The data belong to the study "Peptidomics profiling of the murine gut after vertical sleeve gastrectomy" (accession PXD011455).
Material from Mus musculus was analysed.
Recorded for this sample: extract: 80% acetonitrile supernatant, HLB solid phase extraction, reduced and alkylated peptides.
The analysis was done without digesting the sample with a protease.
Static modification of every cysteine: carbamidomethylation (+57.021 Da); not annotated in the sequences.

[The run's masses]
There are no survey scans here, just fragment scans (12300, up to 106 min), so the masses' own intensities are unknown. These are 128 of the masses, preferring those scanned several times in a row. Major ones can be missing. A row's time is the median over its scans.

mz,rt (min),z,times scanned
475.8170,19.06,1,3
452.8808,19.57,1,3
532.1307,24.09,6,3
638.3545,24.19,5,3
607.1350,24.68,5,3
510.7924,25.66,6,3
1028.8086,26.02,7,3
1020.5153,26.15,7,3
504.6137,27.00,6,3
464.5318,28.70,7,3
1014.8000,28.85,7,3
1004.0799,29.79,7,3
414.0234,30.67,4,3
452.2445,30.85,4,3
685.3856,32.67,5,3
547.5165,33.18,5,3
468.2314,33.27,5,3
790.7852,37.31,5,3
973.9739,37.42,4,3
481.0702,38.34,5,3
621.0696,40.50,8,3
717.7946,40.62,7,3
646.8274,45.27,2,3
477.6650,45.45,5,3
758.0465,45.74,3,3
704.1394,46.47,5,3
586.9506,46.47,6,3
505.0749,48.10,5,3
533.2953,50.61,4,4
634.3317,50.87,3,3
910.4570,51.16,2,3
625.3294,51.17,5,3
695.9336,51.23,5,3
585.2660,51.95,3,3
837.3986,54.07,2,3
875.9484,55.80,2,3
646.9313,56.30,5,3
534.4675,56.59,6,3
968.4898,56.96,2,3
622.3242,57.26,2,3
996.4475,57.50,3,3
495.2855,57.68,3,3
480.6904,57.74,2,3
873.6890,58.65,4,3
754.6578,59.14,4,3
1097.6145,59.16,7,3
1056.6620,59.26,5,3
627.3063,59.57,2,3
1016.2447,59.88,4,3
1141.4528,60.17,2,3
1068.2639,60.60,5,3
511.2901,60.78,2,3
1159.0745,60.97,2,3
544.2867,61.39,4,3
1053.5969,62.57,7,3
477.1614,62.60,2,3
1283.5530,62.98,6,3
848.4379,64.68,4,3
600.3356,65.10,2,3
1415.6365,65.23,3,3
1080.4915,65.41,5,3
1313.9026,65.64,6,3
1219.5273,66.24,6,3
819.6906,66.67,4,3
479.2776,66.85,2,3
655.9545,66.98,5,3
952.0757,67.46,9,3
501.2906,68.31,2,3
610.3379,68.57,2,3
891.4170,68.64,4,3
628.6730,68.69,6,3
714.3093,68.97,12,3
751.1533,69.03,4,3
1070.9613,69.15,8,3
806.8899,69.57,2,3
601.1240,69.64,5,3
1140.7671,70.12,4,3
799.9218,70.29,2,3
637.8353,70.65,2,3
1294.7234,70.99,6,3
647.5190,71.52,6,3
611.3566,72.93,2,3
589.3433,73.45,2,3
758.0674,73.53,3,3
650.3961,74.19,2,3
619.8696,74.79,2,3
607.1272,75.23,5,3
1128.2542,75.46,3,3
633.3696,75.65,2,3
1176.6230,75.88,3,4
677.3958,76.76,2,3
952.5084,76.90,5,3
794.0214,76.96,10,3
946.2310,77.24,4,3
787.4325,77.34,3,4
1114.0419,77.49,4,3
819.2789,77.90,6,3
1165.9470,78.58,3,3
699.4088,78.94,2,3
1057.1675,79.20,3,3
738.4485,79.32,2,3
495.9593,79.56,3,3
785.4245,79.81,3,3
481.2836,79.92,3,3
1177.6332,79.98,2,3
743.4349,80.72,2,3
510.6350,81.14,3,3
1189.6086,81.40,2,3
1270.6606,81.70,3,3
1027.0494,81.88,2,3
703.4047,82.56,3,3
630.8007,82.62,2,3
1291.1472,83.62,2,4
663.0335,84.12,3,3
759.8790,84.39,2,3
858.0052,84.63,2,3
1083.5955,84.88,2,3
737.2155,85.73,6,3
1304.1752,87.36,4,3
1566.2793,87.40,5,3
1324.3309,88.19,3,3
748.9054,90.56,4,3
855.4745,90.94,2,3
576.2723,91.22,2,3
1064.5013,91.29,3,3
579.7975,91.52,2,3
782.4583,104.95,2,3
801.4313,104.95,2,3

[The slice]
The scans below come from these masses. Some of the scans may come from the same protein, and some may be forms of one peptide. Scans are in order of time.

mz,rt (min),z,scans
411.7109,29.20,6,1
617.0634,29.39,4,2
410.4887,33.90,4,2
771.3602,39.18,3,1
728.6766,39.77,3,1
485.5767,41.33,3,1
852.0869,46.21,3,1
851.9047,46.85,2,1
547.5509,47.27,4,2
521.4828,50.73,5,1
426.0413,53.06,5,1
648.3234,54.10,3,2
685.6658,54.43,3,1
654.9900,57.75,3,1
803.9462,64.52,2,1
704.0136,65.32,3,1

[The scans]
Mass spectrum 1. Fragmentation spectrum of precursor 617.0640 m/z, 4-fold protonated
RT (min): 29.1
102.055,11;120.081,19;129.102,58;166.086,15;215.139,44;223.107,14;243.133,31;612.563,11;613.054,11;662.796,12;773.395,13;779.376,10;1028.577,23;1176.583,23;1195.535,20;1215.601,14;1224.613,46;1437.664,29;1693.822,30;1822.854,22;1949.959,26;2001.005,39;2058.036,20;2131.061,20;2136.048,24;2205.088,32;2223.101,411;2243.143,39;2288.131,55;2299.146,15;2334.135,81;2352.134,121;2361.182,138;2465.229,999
Peak labels: immonium E 102.06; immonium F 120.08; y1 166.09; a2 215.14; y2 223.11; b2 243.13; precursor-H2O^4 612.56; y12^2 662.80; b10 1028.58; y22^2 1176.58; y11 1195.54; y13 1437.66; y16 1693.82; y17 1822.85; b19 2001.01; y20 2136.05; y21-H2O 2205.09; y21 2223.10; b21 2243.14; y22-H2O 2334.14; y22 2352.13; precursor 2465.23
Putative IDs:
1. IESGKKEGAKLECGGGRWGNKGF - near certain, 99%
From: Aldehyde dehydrogenase 1A1 (Aldh1a1, P24549) (or a close relative)

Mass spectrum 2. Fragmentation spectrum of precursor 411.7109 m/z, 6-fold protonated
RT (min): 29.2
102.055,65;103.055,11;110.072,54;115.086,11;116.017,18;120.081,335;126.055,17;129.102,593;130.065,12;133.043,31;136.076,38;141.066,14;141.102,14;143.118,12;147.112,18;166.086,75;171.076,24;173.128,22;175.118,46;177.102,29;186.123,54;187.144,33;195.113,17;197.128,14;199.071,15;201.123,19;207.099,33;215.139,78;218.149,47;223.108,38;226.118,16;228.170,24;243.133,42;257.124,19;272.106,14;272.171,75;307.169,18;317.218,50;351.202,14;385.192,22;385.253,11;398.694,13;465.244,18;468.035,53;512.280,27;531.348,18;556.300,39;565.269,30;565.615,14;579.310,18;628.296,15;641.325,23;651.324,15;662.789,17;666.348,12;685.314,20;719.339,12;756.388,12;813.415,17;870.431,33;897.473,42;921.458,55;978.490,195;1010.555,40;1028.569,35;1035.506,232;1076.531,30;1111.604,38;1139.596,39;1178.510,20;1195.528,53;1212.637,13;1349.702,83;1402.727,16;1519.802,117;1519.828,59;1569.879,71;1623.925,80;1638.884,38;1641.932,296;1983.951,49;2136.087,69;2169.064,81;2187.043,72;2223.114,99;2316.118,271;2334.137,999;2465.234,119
Same neutral mass as scan 1, at another charge and at about the same time. Recurring here: that scan's b2, b10, y1, y2, y11, y12^2, y20 and y21.
Peak labels: immonium E 102.06; immonium F 120.08; immonium C(cam) 133.04; y1 166.09; int. GK 186.12; a2 215.14; y2 223.11; b2 243.13; y3 351.20; y4 465.24; y16^3 565.27; y12^2 662.79; y13^2 719.34; b17-H2O^2 870.43; y8 921.46; y9 978.49; b10-H2O 1010.56; b10 1028.57; y10 1035.51; y11-NH3 1178.51; y11 1195.53; b19-NH3 1983.95; y20 2136.09; y21 2223.11; y22-H2O 2334.14; precursor 2465.23
Putative IDs:
1. IESGKKEGAKLECGGGRWGNKGF - near certain, 99%
From: Aldehyde dehydrogenase 1A1 (Aldh1a1, P24549) (or a close relative)

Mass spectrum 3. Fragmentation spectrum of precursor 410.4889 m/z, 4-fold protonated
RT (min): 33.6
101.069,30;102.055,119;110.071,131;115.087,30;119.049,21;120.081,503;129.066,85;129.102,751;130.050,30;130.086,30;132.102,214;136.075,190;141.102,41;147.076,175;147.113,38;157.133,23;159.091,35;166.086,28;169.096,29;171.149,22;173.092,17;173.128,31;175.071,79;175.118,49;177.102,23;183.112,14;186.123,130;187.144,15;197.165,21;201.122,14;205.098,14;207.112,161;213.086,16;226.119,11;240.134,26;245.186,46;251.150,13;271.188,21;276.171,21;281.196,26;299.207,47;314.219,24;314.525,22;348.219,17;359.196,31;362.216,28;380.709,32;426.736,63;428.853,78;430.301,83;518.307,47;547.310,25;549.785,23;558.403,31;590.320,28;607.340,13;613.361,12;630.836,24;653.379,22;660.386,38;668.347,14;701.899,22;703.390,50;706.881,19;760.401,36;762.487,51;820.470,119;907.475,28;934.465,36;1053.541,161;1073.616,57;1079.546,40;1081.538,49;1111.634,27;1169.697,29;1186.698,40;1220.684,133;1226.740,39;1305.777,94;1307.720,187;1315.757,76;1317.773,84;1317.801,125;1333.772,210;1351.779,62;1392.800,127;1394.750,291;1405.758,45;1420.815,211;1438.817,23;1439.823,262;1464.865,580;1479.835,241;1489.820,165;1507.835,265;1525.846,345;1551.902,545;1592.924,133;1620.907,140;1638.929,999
Peak labels: immonium E 102.06; immonium F 120.08; y1 132.10; a2 147.08; b2 175.07; y3^2 187.14; y2 245.19; y5-NH3^2 271.19; int. GKI 299.21; int. KGK 314.22; y4 430.30; y7 762.49; b9 934.47; a10 1053.54; b10 1081.54; y12 1317.80; b13 1394.75; y13 1464.87; a14 1479.84; b14-H2O 1489.82; b14 1507.84; y14 1551.90; precursor 1638.93
Putative IDs:
1. SSFKRAAEGFKGKIL - near certain, 99%
From: Protein disulfide-isomerase (P4hb, P09103)

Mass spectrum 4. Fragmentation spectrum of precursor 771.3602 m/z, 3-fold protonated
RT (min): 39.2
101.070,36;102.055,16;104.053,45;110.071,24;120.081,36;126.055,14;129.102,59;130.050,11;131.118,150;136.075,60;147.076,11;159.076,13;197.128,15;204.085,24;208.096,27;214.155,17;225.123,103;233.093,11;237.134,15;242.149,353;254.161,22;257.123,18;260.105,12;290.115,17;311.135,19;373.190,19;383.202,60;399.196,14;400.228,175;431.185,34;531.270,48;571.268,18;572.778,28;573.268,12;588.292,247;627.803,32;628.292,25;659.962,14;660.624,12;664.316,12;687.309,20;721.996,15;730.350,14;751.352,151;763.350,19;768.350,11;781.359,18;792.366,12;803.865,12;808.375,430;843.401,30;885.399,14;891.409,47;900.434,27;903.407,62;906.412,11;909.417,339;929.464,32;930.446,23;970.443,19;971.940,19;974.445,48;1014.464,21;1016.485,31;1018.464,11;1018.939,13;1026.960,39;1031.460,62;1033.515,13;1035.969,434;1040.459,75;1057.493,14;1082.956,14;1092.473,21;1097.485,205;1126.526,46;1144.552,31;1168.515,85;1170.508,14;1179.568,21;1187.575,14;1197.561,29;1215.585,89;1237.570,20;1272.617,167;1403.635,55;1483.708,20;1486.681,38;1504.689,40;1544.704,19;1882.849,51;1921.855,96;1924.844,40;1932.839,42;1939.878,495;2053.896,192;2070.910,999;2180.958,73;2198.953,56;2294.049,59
Peak labels: immonium Q 101.07; immonium M 104.05; y1-NH3 130.05; immonium Y 136.08; y1 147.08; int. GT 159.08; a2 214.16; b2-NH3 225.12; int. MT 233.09; b2 242.15; int. PR 254.16; int. QAG 257.12; int. QM 260.11; int. MGT 290.12; b3 373.19; y3-NH3 383.20; y3 400.23; y5-NH3 571.27; b11^2 572.78; y5 588.29; b13-H2O^2 627.80; b13-NH3^2 628.29; y6 751.35; b16^2 781.36; y7 808.38; b18^2 891.41; y8 909.42; b9 929.46; y19^2 970.44; b10 1016.49; y20-H2O^2 1026.96; y20^2 1035.97; y9 1040.46; y10 1097.49; b11-H2O 1126.53; b11 1144.55; y11 1168.52; b12-H2O 1197.56; b12 1215.59; b13 1272.62; b14 1403.64; b15-H2O 1486.68; b15 1504.69; b16-NH3 1544.70; y18 1882.85; y19-H2O 1921.86; y19 1939.88; y20-NH3 2053.90; y20 2070.91; y21-H2O 2180.96; y21 2198.95
Putative IDs:
1. LQMGTNRGASQAGMTGYGMPRQ - near certain, 99%
From: Transgelin-2 (Tagln2, Q9WVA4)

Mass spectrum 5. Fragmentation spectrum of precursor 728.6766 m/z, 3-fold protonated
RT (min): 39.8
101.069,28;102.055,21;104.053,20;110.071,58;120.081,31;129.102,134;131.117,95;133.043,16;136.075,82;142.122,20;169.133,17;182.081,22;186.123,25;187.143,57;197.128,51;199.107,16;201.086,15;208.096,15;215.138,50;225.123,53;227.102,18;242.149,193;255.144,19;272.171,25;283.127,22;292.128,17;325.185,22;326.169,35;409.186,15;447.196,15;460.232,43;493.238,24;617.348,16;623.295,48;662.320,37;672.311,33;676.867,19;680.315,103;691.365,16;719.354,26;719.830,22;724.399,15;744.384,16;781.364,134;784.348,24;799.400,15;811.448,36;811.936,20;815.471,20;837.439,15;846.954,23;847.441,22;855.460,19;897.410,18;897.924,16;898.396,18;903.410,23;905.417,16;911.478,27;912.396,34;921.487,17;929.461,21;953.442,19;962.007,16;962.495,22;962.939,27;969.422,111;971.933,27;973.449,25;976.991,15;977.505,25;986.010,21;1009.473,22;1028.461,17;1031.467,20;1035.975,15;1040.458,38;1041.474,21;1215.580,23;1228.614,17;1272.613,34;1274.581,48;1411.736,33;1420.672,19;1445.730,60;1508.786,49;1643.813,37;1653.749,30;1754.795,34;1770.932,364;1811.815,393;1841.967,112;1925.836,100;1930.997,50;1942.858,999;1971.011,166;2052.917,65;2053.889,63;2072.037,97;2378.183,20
Compared with scan 4, the neutral mass is about 128.05 Da lighter. The peaks in common include scan 4's b2, b9, b12 and b13. Moved by the same mass: that scan's y3 to 272.17 (y2 here), y5 to 460.23 (y4 here), y6 to 623.30 (y5 here), y7 to 680.32 (y6 here), y8 to 781.36 (y7 here).
Peak labels: immonium Q 101.07; immonium M 104.05; immonium Y 136.08; b2-NH3 225.12; b2 242.15; y2-NH3 255.14; y2 272.17; y4 460.23; y5 623.30; y6 680.32; y7 781.36; y18-H2O^2 897.41; y8 912.40; b9 929.46; y19-H2O^2 962.94; y9 969.42; y19^2 971.93; y20^2 1035.98; y10 1040.46; b12 1215.58; b13 1272.61; y16 1653.75; y17 1754.80; y18 1811.82; y19-NH3 1925.84; y19 1942.86; y20-H2O 2052.92; y20-NH3 2053.89
Putative IDs:
1. LQMGTNRGASQAGMTGYGMPR - near certain, 99%
From: Transgelin-2 (Tagln2, Q9WVA4)

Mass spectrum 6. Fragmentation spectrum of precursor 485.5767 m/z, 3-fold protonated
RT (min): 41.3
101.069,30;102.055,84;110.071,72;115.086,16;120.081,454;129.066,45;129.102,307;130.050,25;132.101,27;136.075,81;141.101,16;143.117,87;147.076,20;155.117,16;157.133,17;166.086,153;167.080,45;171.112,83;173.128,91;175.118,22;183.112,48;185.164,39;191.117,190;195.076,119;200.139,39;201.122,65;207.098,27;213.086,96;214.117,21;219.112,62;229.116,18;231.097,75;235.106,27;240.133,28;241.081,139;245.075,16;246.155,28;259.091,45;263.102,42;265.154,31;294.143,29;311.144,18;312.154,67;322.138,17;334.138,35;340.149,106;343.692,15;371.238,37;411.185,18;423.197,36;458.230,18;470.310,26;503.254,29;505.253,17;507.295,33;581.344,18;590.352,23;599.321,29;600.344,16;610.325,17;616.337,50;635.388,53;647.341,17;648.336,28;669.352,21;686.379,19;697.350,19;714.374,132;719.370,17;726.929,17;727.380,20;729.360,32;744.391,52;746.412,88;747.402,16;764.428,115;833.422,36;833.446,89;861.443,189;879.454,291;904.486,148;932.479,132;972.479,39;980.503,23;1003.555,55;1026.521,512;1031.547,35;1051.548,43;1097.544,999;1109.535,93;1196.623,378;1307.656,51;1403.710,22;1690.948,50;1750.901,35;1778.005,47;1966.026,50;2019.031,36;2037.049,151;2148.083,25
Peak labels: a1 102.06; immonium F 120.08; int. VA-CO 143.12; y1 166.09; int. VA 171.11; int. AF-CO 191.12; int. EV-CO 201.12; int. NV 214.12; int. AF 219.11; int. EV 229.12; a2 231.10; int. FD-CO 235.11; b2-H2O 241.08; int. DE 245.08; b2 259.09; int. FD 263.10; y2 265.15; int. AFD 334.14; b3-H2O 340.15; int. KKN 371.24; b4-H2O 411.19; int. KKNV 470.31; y8-NH3^2 505.25; y4 507.30; y5 635.39; y6-H2O 746.41; y6-NH3 747.40; y6 764.43; y7-H2O 861.44; y7 879.45; y8 1026.52; y10 1196.62; y11-H2O 1307.66
Putative IDs:
1. EEVAFDEKKNVF - near certain, 99%
From: Protein disulfide-isomerase (P4hb, P09103)

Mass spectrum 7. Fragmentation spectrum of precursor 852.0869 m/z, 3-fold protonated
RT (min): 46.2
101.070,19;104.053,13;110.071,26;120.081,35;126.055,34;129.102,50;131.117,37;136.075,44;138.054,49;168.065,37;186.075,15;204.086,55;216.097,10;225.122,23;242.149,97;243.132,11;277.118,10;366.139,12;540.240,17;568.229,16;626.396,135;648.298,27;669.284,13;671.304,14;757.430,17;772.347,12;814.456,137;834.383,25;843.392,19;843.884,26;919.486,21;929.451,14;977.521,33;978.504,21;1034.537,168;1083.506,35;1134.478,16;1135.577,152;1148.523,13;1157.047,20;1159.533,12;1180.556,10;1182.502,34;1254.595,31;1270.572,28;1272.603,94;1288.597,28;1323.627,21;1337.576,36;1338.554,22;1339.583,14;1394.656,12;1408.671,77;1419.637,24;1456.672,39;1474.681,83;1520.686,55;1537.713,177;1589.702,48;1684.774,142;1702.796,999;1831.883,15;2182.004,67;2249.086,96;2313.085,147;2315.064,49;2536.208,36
Peak labels: immonium Q 101.07; immonium M 104.05; immonium Y 136.08; int. GAS 216.10; b2-NH3 225.12; b2 242.15; y5 626.40; y6 757.43; y7 814.46; b9 929.45; y8 977.52; y9 1034.54; y10 1135.58; y22-NH3^2 1148.52; y22^2 1157.05; b13-H2O 1254.60; b13 1272.60; b14 1419.64; b15 1520.69; b21 2182.00; y22-CH4SO 2249.09; y22 2313.09
Putative IDs:
1. LQMGTNRGASQAGM(ox)TGYGMPRQIL - toss-up, 45%
2. LQM(ox)GTNRGASQAGMTGYGMPRQIL - toss-up, 45%
From: Transgelin-2 (Tagln2, Q9WVA4)

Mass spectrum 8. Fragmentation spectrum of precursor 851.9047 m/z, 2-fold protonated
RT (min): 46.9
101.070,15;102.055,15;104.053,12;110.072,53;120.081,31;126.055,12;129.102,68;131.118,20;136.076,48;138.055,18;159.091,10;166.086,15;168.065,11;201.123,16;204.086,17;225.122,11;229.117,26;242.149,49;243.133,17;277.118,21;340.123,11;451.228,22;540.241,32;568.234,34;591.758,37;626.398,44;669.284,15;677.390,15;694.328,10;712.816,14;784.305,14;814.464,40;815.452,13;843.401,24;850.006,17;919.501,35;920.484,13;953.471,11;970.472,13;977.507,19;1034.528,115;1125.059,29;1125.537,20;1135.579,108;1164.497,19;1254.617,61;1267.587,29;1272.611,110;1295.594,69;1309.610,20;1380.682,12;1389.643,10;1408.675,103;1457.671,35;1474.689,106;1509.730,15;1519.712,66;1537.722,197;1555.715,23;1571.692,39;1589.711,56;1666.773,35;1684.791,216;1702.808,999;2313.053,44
Peak labels: immonium Q 101.07; immonium E 102.06; immonium H 110.07; immonium F 120.08; y1 166.09; a2 201.12; int. LE-H2O 225.12; b2 229.12; int. LE 243.13; y2-H2O 277.12; int. SDH 340.12; a5 540.24; b5 568.23; b10^2 591.76; b6 669.28; y5 677.39; y11^2 694.33; b7 784.31; precursor-NH3^2 843.40; y7 919.50; y8 1034.53; y9 1135.58; b10-H2O 1164.50; y10-H2O 1254.62; b11 1295.59; a12 1380.68; b12 1408.68; y12-NH3 1457.67; y12 1474.69; a13 1509.73; b13-H2O 1519.71; b13 1537.72; y13-H2O 1571.69; y13 1589.71; precursor 1702.81
Putative IDs:
1. IDSDHTDNQRILEF - near certain, 99%
From: Protein disulfide-isomerase (P4hb, P09103)

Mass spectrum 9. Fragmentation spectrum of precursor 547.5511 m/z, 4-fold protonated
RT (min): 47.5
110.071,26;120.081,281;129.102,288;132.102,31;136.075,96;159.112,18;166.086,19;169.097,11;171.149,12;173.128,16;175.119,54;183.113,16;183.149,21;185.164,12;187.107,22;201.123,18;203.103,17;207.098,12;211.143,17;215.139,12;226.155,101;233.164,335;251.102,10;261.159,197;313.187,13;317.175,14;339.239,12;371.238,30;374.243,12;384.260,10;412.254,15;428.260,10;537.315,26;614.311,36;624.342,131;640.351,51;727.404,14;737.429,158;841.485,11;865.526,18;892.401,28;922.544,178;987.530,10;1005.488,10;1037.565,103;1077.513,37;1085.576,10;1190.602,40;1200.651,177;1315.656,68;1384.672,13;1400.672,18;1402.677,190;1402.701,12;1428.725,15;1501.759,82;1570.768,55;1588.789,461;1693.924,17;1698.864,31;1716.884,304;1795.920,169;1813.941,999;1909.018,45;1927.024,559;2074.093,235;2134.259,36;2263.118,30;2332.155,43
Peak labels: immonium F 120.08; immonium Y 136.08; int. SV-CO 159.11; int. SV-H2O 169.10; int. LS-CO 173.13; y1 175.12; int. LS-H2O 183.11; int. LP-CO 183.15; int. SV 187.11; int. LS 201.12; int. LP 211.14; int. PK 226.16; a2 233.16; b2 261.16; int. PKS 313.19; int. LPK 339.24; b3 374.24; int. PKSV 412.25; y4 537.32; int. PKSVSD 614.31; y5 624.34; y6 737.43; y7 865.53; y8 922.54; y9 1037.57; y11 1315.66; y12-H2O 1384.67; y12 1402.70; y13 1501.76; y14-H2O 1570.77; y14 1588.79; y15-H2O 1698.86; y15 1716.88; y16-H2O 1795.92; y16 1813.94; y17-H2O 1909.02; y17 1927.02; y18 2074.09
Putative IDs:
1. LFLPKSVSDYDGKLSSFKR - near certain, 99%
From: Protein disulfide-isomerase (P4hb, P09103)

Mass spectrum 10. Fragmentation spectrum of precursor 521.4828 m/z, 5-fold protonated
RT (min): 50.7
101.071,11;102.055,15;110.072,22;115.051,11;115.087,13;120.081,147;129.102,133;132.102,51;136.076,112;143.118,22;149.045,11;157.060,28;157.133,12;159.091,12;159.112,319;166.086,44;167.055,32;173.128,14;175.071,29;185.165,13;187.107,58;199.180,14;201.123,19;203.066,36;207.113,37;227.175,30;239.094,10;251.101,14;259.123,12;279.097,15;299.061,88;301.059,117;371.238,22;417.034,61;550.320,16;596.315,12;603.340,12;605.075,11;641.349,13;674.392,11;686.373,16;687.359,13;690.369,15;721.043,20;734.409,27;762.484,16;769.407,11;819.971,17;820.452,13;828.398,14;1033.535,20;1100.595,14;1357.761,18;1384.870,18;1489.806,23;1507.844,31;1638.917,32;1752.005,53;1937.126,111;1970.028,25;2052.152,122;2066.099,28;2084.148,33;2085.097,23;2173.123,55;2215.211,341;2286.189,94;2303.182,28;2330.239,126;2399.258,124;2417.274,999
Peak labels: immonium E 102.06; immonium F 120.08; y1 132.10; immonium Y 136.08; int. SS-H2O 157.06; a2 159.11; int. LS-CO 173.13; int. SS 175.07; b2 187.11; int. LS 201.12; int. SD 203.07; y2-H2O 227.18; int. DY-CO 251.10; int. DY 279.10; y7 762.48; y15^2 819.97; y15 1638.92; y16 1752.01; y18 1937.13; y19 2052.15; y20 2215.21; y21 2330.24; y22-H2O 2399.26; y22 2417.27
Putative IDs:
1. SVSDYDGKLSSFKRAAEGFKGKIL - very likely, 90%
From: Protein disulfide-isomerase (P4hb, P09103)

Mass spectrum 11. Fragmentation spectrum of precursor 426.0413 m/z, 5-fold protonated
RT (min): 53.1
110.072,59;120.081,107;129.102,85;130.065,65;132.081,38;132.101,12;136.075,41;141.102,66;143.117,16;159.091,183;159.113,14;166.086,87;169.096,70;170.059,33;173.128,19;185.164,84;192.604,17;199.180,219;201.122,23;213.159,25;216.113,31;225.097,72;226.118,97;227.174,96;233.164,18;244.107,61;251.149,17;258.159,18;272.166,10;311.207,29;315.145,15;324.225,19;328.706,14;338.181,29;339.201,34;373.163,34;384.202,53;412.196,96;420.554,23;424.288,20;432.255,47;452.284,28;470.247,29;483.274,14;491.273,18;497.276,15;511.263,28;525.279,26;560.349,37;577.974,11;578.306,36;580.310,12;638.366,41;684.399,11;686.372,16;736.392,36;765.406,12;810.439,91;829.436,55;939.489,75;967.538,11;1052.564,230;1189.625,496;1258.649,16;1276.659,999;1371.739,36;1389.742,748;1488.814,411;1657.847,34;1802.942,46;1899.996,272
Peak labels: immonium H 110.07; immonium Y 136.08; int. PA-CO 141.10; immonium W 159.09; int. PA 169.10; int. LS-CO 173.13; int. VL-CO 185.16; a2 199.18; int. LS 201.12; int. VL 213.16; int. GW-CO 216.11; int. SH 225.10; int. PAG 226.12; b2 227.17; int. GW 244.11; int. HL 251.15; y4-NH3^2 272.17; int. AGW 315.15; b3 324.23; int. LSH 338.18; int. LPAG 339.20; int. PAGW 412.20; a5 424.29; y3 432.26; b5 452.28; y7^2 470.25; int. PAGWV 511.26; y4 560.35; y14^3 577.97; b6 638.37; y11-H2O^2 686.37; y12-NH3^2 736.39; y6 810.44; y13-NH3^2 829.44; y7 939.49; y8 1052.56; y9 1189.63; y10-H2O 1258.65; y10 1276.66; y11-H2O 1371.74; y11 1389.74; y12 1488.81; y13-NH3 1657.85; y15 1802.94; y16 1900.00
Putative IDs:
1. LLPAGWVLSHLESYKKRE - near certain, 99%
From: Cytochrome c oxidase subunit 8A, mitochondrial (Cox8a, Q64445)

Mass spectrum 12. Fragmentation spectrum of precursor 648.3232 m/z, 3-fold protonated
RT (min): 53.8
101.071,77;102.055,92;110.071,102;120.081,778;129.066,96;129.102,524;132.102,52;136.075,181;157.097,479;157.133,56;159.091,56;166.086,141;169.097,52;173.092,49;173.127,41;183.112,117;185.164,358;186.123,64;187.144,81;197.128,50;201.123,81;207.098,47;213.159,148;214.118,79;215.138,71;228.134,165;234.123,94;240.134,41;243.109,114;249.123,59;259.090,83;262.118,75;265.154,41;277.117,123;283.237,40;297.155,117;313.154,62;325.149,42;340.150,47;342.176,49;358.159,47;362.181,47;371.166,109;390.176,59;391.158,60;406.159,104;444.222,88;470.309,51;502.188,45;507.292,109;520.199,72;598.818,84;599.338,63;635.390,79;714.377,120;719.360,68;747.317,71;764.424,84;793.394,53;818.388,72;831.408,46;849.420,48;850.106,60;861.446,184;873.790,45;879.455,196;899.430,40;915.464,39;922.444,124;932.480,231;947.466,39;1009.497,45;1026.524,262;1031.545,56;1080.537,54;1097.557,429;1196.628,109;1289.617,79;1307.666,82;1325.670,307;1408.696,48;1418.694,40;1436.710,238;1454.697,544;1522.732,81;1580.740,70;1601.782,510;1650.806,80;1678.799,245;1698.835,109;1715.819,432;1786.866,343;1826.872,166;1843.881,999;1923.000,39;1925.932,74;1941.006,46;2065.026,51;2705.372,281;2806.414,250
Against scan 6, this peptide measures about 488.24 Da heavier. The peaks in common include that scan's y1, y2, y4, y5, y6, y7, y8 and y10.
Peak labels: int. GA-CO 101.07; immonium E 102.06; immonium F 120.08; int. GA 129.07; a2 129.10; b2 157.10; y1 166.09; int. NV-CO 186.12; int. NV 214.12; b3 228.13; int. NF-CO 234.12; int. GAN 243.11; int. FE-CO 249.12; int. EE 259.09; int. NF 262.12; y2 265.15; int. FE 277.12; b4-NH3 325.15; int. EEV-H2O 340.15; b4 342.18; int. EEV 358.16; int. GANF 390.18; int. NFE 391.16; int. FEE 406.16; int. KKNV 470.31; y4 507.29; int. NFEE 520.20; y10^2 598.82; y5 635.39; y6 764.42; y7-H2O 861.45; y7 879.46; b9-H2O 899.43; y16^2 922.44; y8-NH3 1009.50; y8 1026.52; y9-NH3 1080.54; y9 1097.56; y10 1196.63; y11-H2O 1307.67; y11 1325.67; y12-H2O 1436.71; y13 1601.78; a15 1650.81; b15 1678.80; y14 1715.82; y15 1786.87; y16 1843.88
Putative IDs:
1. VGANFEEVAFDEKKNVF - near certain, 99%
From: Protein disulfide-isomerase (P4hb, P09103)

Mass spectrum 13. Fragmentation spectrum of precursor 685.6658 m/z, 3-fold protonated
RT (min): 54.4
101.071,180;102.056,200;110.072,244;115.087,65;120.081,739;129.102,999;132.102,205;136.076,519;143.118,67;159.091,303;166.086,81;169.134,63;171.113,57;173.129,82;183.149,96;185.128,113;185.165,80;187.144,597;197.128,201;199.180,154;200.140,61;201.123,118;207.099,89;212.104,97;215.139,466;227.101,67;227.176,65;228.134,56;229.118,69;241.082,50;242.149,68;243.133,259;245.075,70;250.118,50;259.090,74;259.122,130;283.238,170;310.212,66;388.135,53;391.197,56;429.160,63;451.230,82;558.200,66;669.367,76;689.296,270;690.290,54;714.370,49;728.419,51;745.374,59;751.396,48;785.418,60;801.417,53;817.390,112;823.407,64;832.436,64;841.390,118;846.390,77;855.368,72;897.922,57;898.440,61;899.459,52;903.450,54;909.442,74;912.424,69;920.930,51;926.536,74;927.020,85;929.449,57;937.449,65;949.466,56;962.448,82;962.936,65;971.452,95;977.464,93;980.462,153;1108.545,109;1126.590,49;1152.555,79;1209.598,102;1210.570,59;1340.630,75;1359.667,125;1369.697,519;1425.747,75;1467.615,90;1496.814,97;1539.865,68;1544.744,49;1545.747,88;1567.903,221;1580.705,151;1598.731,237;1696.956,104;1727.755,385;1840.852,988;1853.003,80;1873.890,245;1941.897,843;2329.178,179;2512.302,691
Peak labels: immonium E 102.06; y1 132.10; immonium Y 136.08; a2 187.14; b2-H2O 197.13; b2 215.14; int. PE 227.10; int. EE-H2O 241.08; y2-H2O 243.13; int. DE 245.08; int. EE 259.09; b3-H2O 310.21; int. EEE 388.14; int. PESD 429.16; int. PESDE 558.20; y6 689.30; y7 817.39; b7 846.39; y14-H2O^2 855.37; b15^2 897.92; y15-NH3^2 912.42; y15^2 920.93; b16^2 962.45; y16-NH3^2 962.94; y16^2 971.45; y8 980.46; y9 1108.55; y10 1209.60; y11 1340.63; y13-H2O 1580.71; y13 1598.73; y14 1727.76; y15 1840.85; y16 1941.90
Putative IDs:
1. ITLEEEMTKYKPESDEL - near certain, 99%
From: Protein disulfide-isomerase (P4hb, P09103)

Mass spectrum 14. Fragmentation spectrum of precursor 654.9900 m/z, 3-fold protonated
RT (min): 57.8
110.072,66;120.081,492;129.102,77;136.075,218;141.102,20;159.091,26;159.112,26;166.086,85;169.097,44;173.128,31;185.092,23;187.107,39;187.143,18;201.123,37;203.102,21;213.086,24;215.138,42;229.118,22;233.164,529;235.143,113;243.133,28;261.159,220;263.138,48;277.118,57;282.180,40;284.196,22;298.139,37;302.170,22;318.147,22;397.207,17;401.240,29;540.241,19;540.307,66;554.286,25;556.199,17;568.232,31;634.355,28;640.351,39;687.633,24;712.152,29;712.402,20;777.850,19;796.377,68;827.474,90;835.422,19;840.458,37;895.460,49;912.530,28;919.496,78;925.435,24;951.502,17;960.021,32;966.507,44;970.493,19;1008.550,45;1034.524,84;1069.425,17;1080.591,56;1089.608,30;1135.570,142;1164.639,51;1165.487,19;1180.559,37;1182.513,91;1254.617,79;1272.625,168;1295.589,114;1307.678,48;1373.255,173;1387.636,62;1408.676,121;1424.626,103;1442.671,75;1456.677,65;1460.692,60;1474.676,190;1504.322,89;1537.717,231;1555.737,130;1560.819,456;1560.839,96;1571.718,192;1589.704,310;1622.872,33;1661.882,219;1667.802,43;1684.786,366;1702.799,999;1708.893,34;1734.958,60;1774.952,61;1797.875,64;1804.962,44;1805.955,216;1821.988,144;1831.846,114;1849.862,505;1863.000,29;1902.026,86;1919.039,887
Relative to scan 8, the neutral mass is about 260.15 Da heavier. Recurring here: scan 8's y1, y7, y8, y9, y12 and y13. Moved by the same mass: that scan's b11 to 1555.74 (b13 here), b13 to 1797.88 (b15 here).
Peak labels: immonium H 110.07; immonium F 120.08; y1 166.09; int. ID-CO 201.12; int. LE-CO 215.14; int. ID 229.12; a2 233.16; int. LE 243.13; b2 261.16; y2-H2O 277.12; y7 919.50; y15^2 925.44; y8 1034.52; y9 1135.57; y10-H2O 1254.62; y10 1272.63; b12 1442.67; y12-H2O 1456.68; y12 1474.68; b13 1555.74; y13-H2O 1571.72; y13 1589.70; y14-H2O 1684.79; y14 1702.80; b15 1797.88; y15-H2O 1831.85; y15 1849.86
Putative IDs:
1. IFIDSDHTDNQRILEF - near certain, 99%
From: Protein disulfide-isomerase (P4hb, P09103)

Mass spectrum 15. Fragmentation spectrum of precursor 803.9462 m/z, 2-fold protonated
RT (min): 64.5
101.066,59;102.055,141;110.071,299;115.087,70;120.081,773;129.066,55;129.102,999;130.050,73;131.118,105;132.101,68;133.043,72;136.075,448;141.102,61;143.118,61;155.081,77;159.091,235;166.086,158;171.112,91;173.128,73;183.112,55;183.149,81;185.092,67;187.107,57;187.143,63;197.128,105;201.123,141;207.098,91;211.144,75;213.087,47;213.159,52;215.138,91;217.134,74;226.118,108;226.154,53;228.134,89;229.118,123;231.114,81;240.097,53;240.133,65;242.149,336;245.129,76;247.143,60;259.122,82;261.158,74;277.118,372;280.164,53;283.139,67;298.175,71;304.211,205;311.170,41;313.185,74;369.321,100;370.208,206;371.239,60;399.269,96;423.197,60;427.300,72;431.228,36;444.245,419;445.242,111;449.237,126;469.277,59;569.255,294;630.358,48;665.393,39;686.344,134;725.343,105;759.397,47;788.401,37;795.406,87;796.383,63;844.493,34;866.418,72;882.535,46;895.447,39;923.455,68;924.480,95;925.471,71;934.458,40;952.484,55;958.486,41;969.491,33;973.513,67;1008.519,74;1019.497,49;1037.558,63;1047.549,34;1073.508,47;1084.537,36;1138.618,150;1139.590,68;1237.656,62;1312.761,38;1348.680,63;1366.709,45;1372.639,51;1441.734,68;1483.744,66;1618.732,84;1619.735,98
Peak labels: immonium E 102.06; immonium F 120.08; y1 166.09; b2 242.15; y2-H2O 277.12; b3 370.21; int. PFSV 431.23; b4 469.28; b6-H2O 665.39; y6 725.34; y7 796.38; b8 882.54; y8 924.48; y9 1037.56; y10 1138.62; b12 1312.76
Putative IDs:
1. IQQVTLKAPFSVEF - near certain, 99%
From: Mannosyl-oligosaccharide glucosidase (Mogs, Q80UM7)

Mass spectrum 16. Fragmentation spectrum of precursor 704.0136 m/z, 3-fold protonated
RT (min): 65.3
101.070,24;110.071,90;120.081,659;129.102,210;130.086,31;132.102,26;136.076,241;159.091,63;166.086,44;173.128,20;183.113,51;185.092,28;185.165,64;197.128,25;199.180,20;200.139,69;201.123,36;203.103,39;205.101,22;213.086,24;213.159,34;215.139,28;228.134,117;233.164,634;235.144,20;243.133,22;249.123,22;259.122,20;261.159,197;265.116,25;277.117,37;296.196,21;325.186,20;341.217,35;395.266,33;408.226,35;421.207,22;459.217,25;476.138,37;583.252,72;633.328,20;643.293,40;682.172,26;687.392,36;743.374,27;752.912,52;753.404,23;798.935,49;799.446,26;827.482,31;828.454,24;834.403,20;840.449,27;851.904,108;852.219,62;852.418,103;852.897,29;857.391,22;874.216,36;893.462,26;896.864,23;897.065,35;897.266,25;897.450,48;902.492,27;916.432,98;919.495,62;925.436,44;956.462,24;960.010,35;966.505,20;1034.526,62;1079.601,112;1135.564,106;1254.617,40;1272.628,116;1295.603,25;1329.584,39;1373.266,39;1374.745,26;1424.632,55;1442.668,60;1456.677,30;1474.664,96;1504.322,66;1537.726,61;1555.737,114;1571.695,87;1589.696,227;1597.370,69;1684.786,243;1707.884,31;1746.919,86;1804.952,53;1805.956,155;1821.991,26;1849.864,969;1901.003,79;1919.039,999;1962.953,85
Against scan 14, this peptide measures about 147.07 Da heavier. Recurring here: scan 14's y7, y8, y9, y10, y12, y13, y15 and y15^2. Shifted by that mass: that scan's b2 to 408.23 (b3 here).
Peak labels: immonium Q 101.07; immonium H 110.07; immonium F 120.08; y1 166.09; int. LE-CO 215.14; a2 233.16; int. LE 243.13; b2 261.16; y2-H2O 277.12; b3 408.23; b14^2 851.90; y15-H2O^2 916.43; y7 919.50; y15^2 925.44; y8 1034.53; y9 1135.56; y10-H2O 1254.62; y10 1272.63; y12-H2O 1456.68; y12 1474.66; b13-H2O 1571.70; y13 1589.70; b14-H2O 1684.79; y15 1849.86; y16 1962.95
Putative IDs:
1. FIFIDSDHTDNQRILEF - near certain, 99%
From: Protein disulfide-isomerase (P4hb, P09103)

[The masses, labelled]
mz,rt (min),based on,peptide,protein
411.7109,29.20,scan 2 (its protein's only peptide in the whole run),IESGKKEGAKLECGGGRWGNKGF,Aldh1a1 (or a close relative) (rests on one peptide)
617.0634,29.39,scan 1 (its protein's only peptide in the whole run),IESGKKEGAKLECGGGRWGNKGF,Aldh1a1 (or a close relative) (rests on one peptide)
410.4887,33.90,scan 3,SSFKRAAEGFKGKIL,P4hb
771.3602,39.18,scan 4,LQMGTNRGASQAGMTGYGMPRQ,Tagln2
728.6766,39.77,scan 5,LQMGTNRGASQAGMTGYGMPR,Tagln2
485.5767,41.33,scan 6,EEVAFDEKKNVF,P4hb
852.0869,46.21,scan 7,LQMGTNRGASQAGM(ox)TGYGMPRQIL (site uncertain),Tagln2
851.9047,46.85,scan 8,IDSDHTDNQRILEF,P4hb
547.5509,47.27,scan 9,LFLPKSVSDYDGKLSSFKR,P4hb
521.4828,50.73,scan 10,SVSDYDGKLSSFKRAAEGFKGKIL,P4hb
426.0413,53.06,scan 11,LLPAGWVLSHLESYKKRE,Cox8a
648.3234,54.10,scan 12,VGANFEEVAFDEKKNVF,P4hb
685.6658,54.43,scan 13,ITLEEEMTKYKPESDEL,P4hb
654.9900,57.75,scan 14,IFIDSDHTDNQRILEF,P4hb
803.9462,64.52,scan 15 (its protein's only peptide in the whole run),IQQVTLKAPFSVEF,Mogs (rests on one peptide)
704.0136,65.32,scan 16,FIFIDSDHTDNQRILEF,P4hb

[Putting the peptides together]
- Scans 3, 6, 8, 9, 10, 12, 13, 14 and 16: 9 peptides of Protein disulfide-isomerase (P4hb, P09103). These scans cover residues 261-306, 320-336 and 375-391 of its 509 residues.
- Scans 4, 5 and 7: 3 peptides of Transgelin-2 (Tagln2, Q9WVA4). These scans cover residues 176-199 of its 199 residues.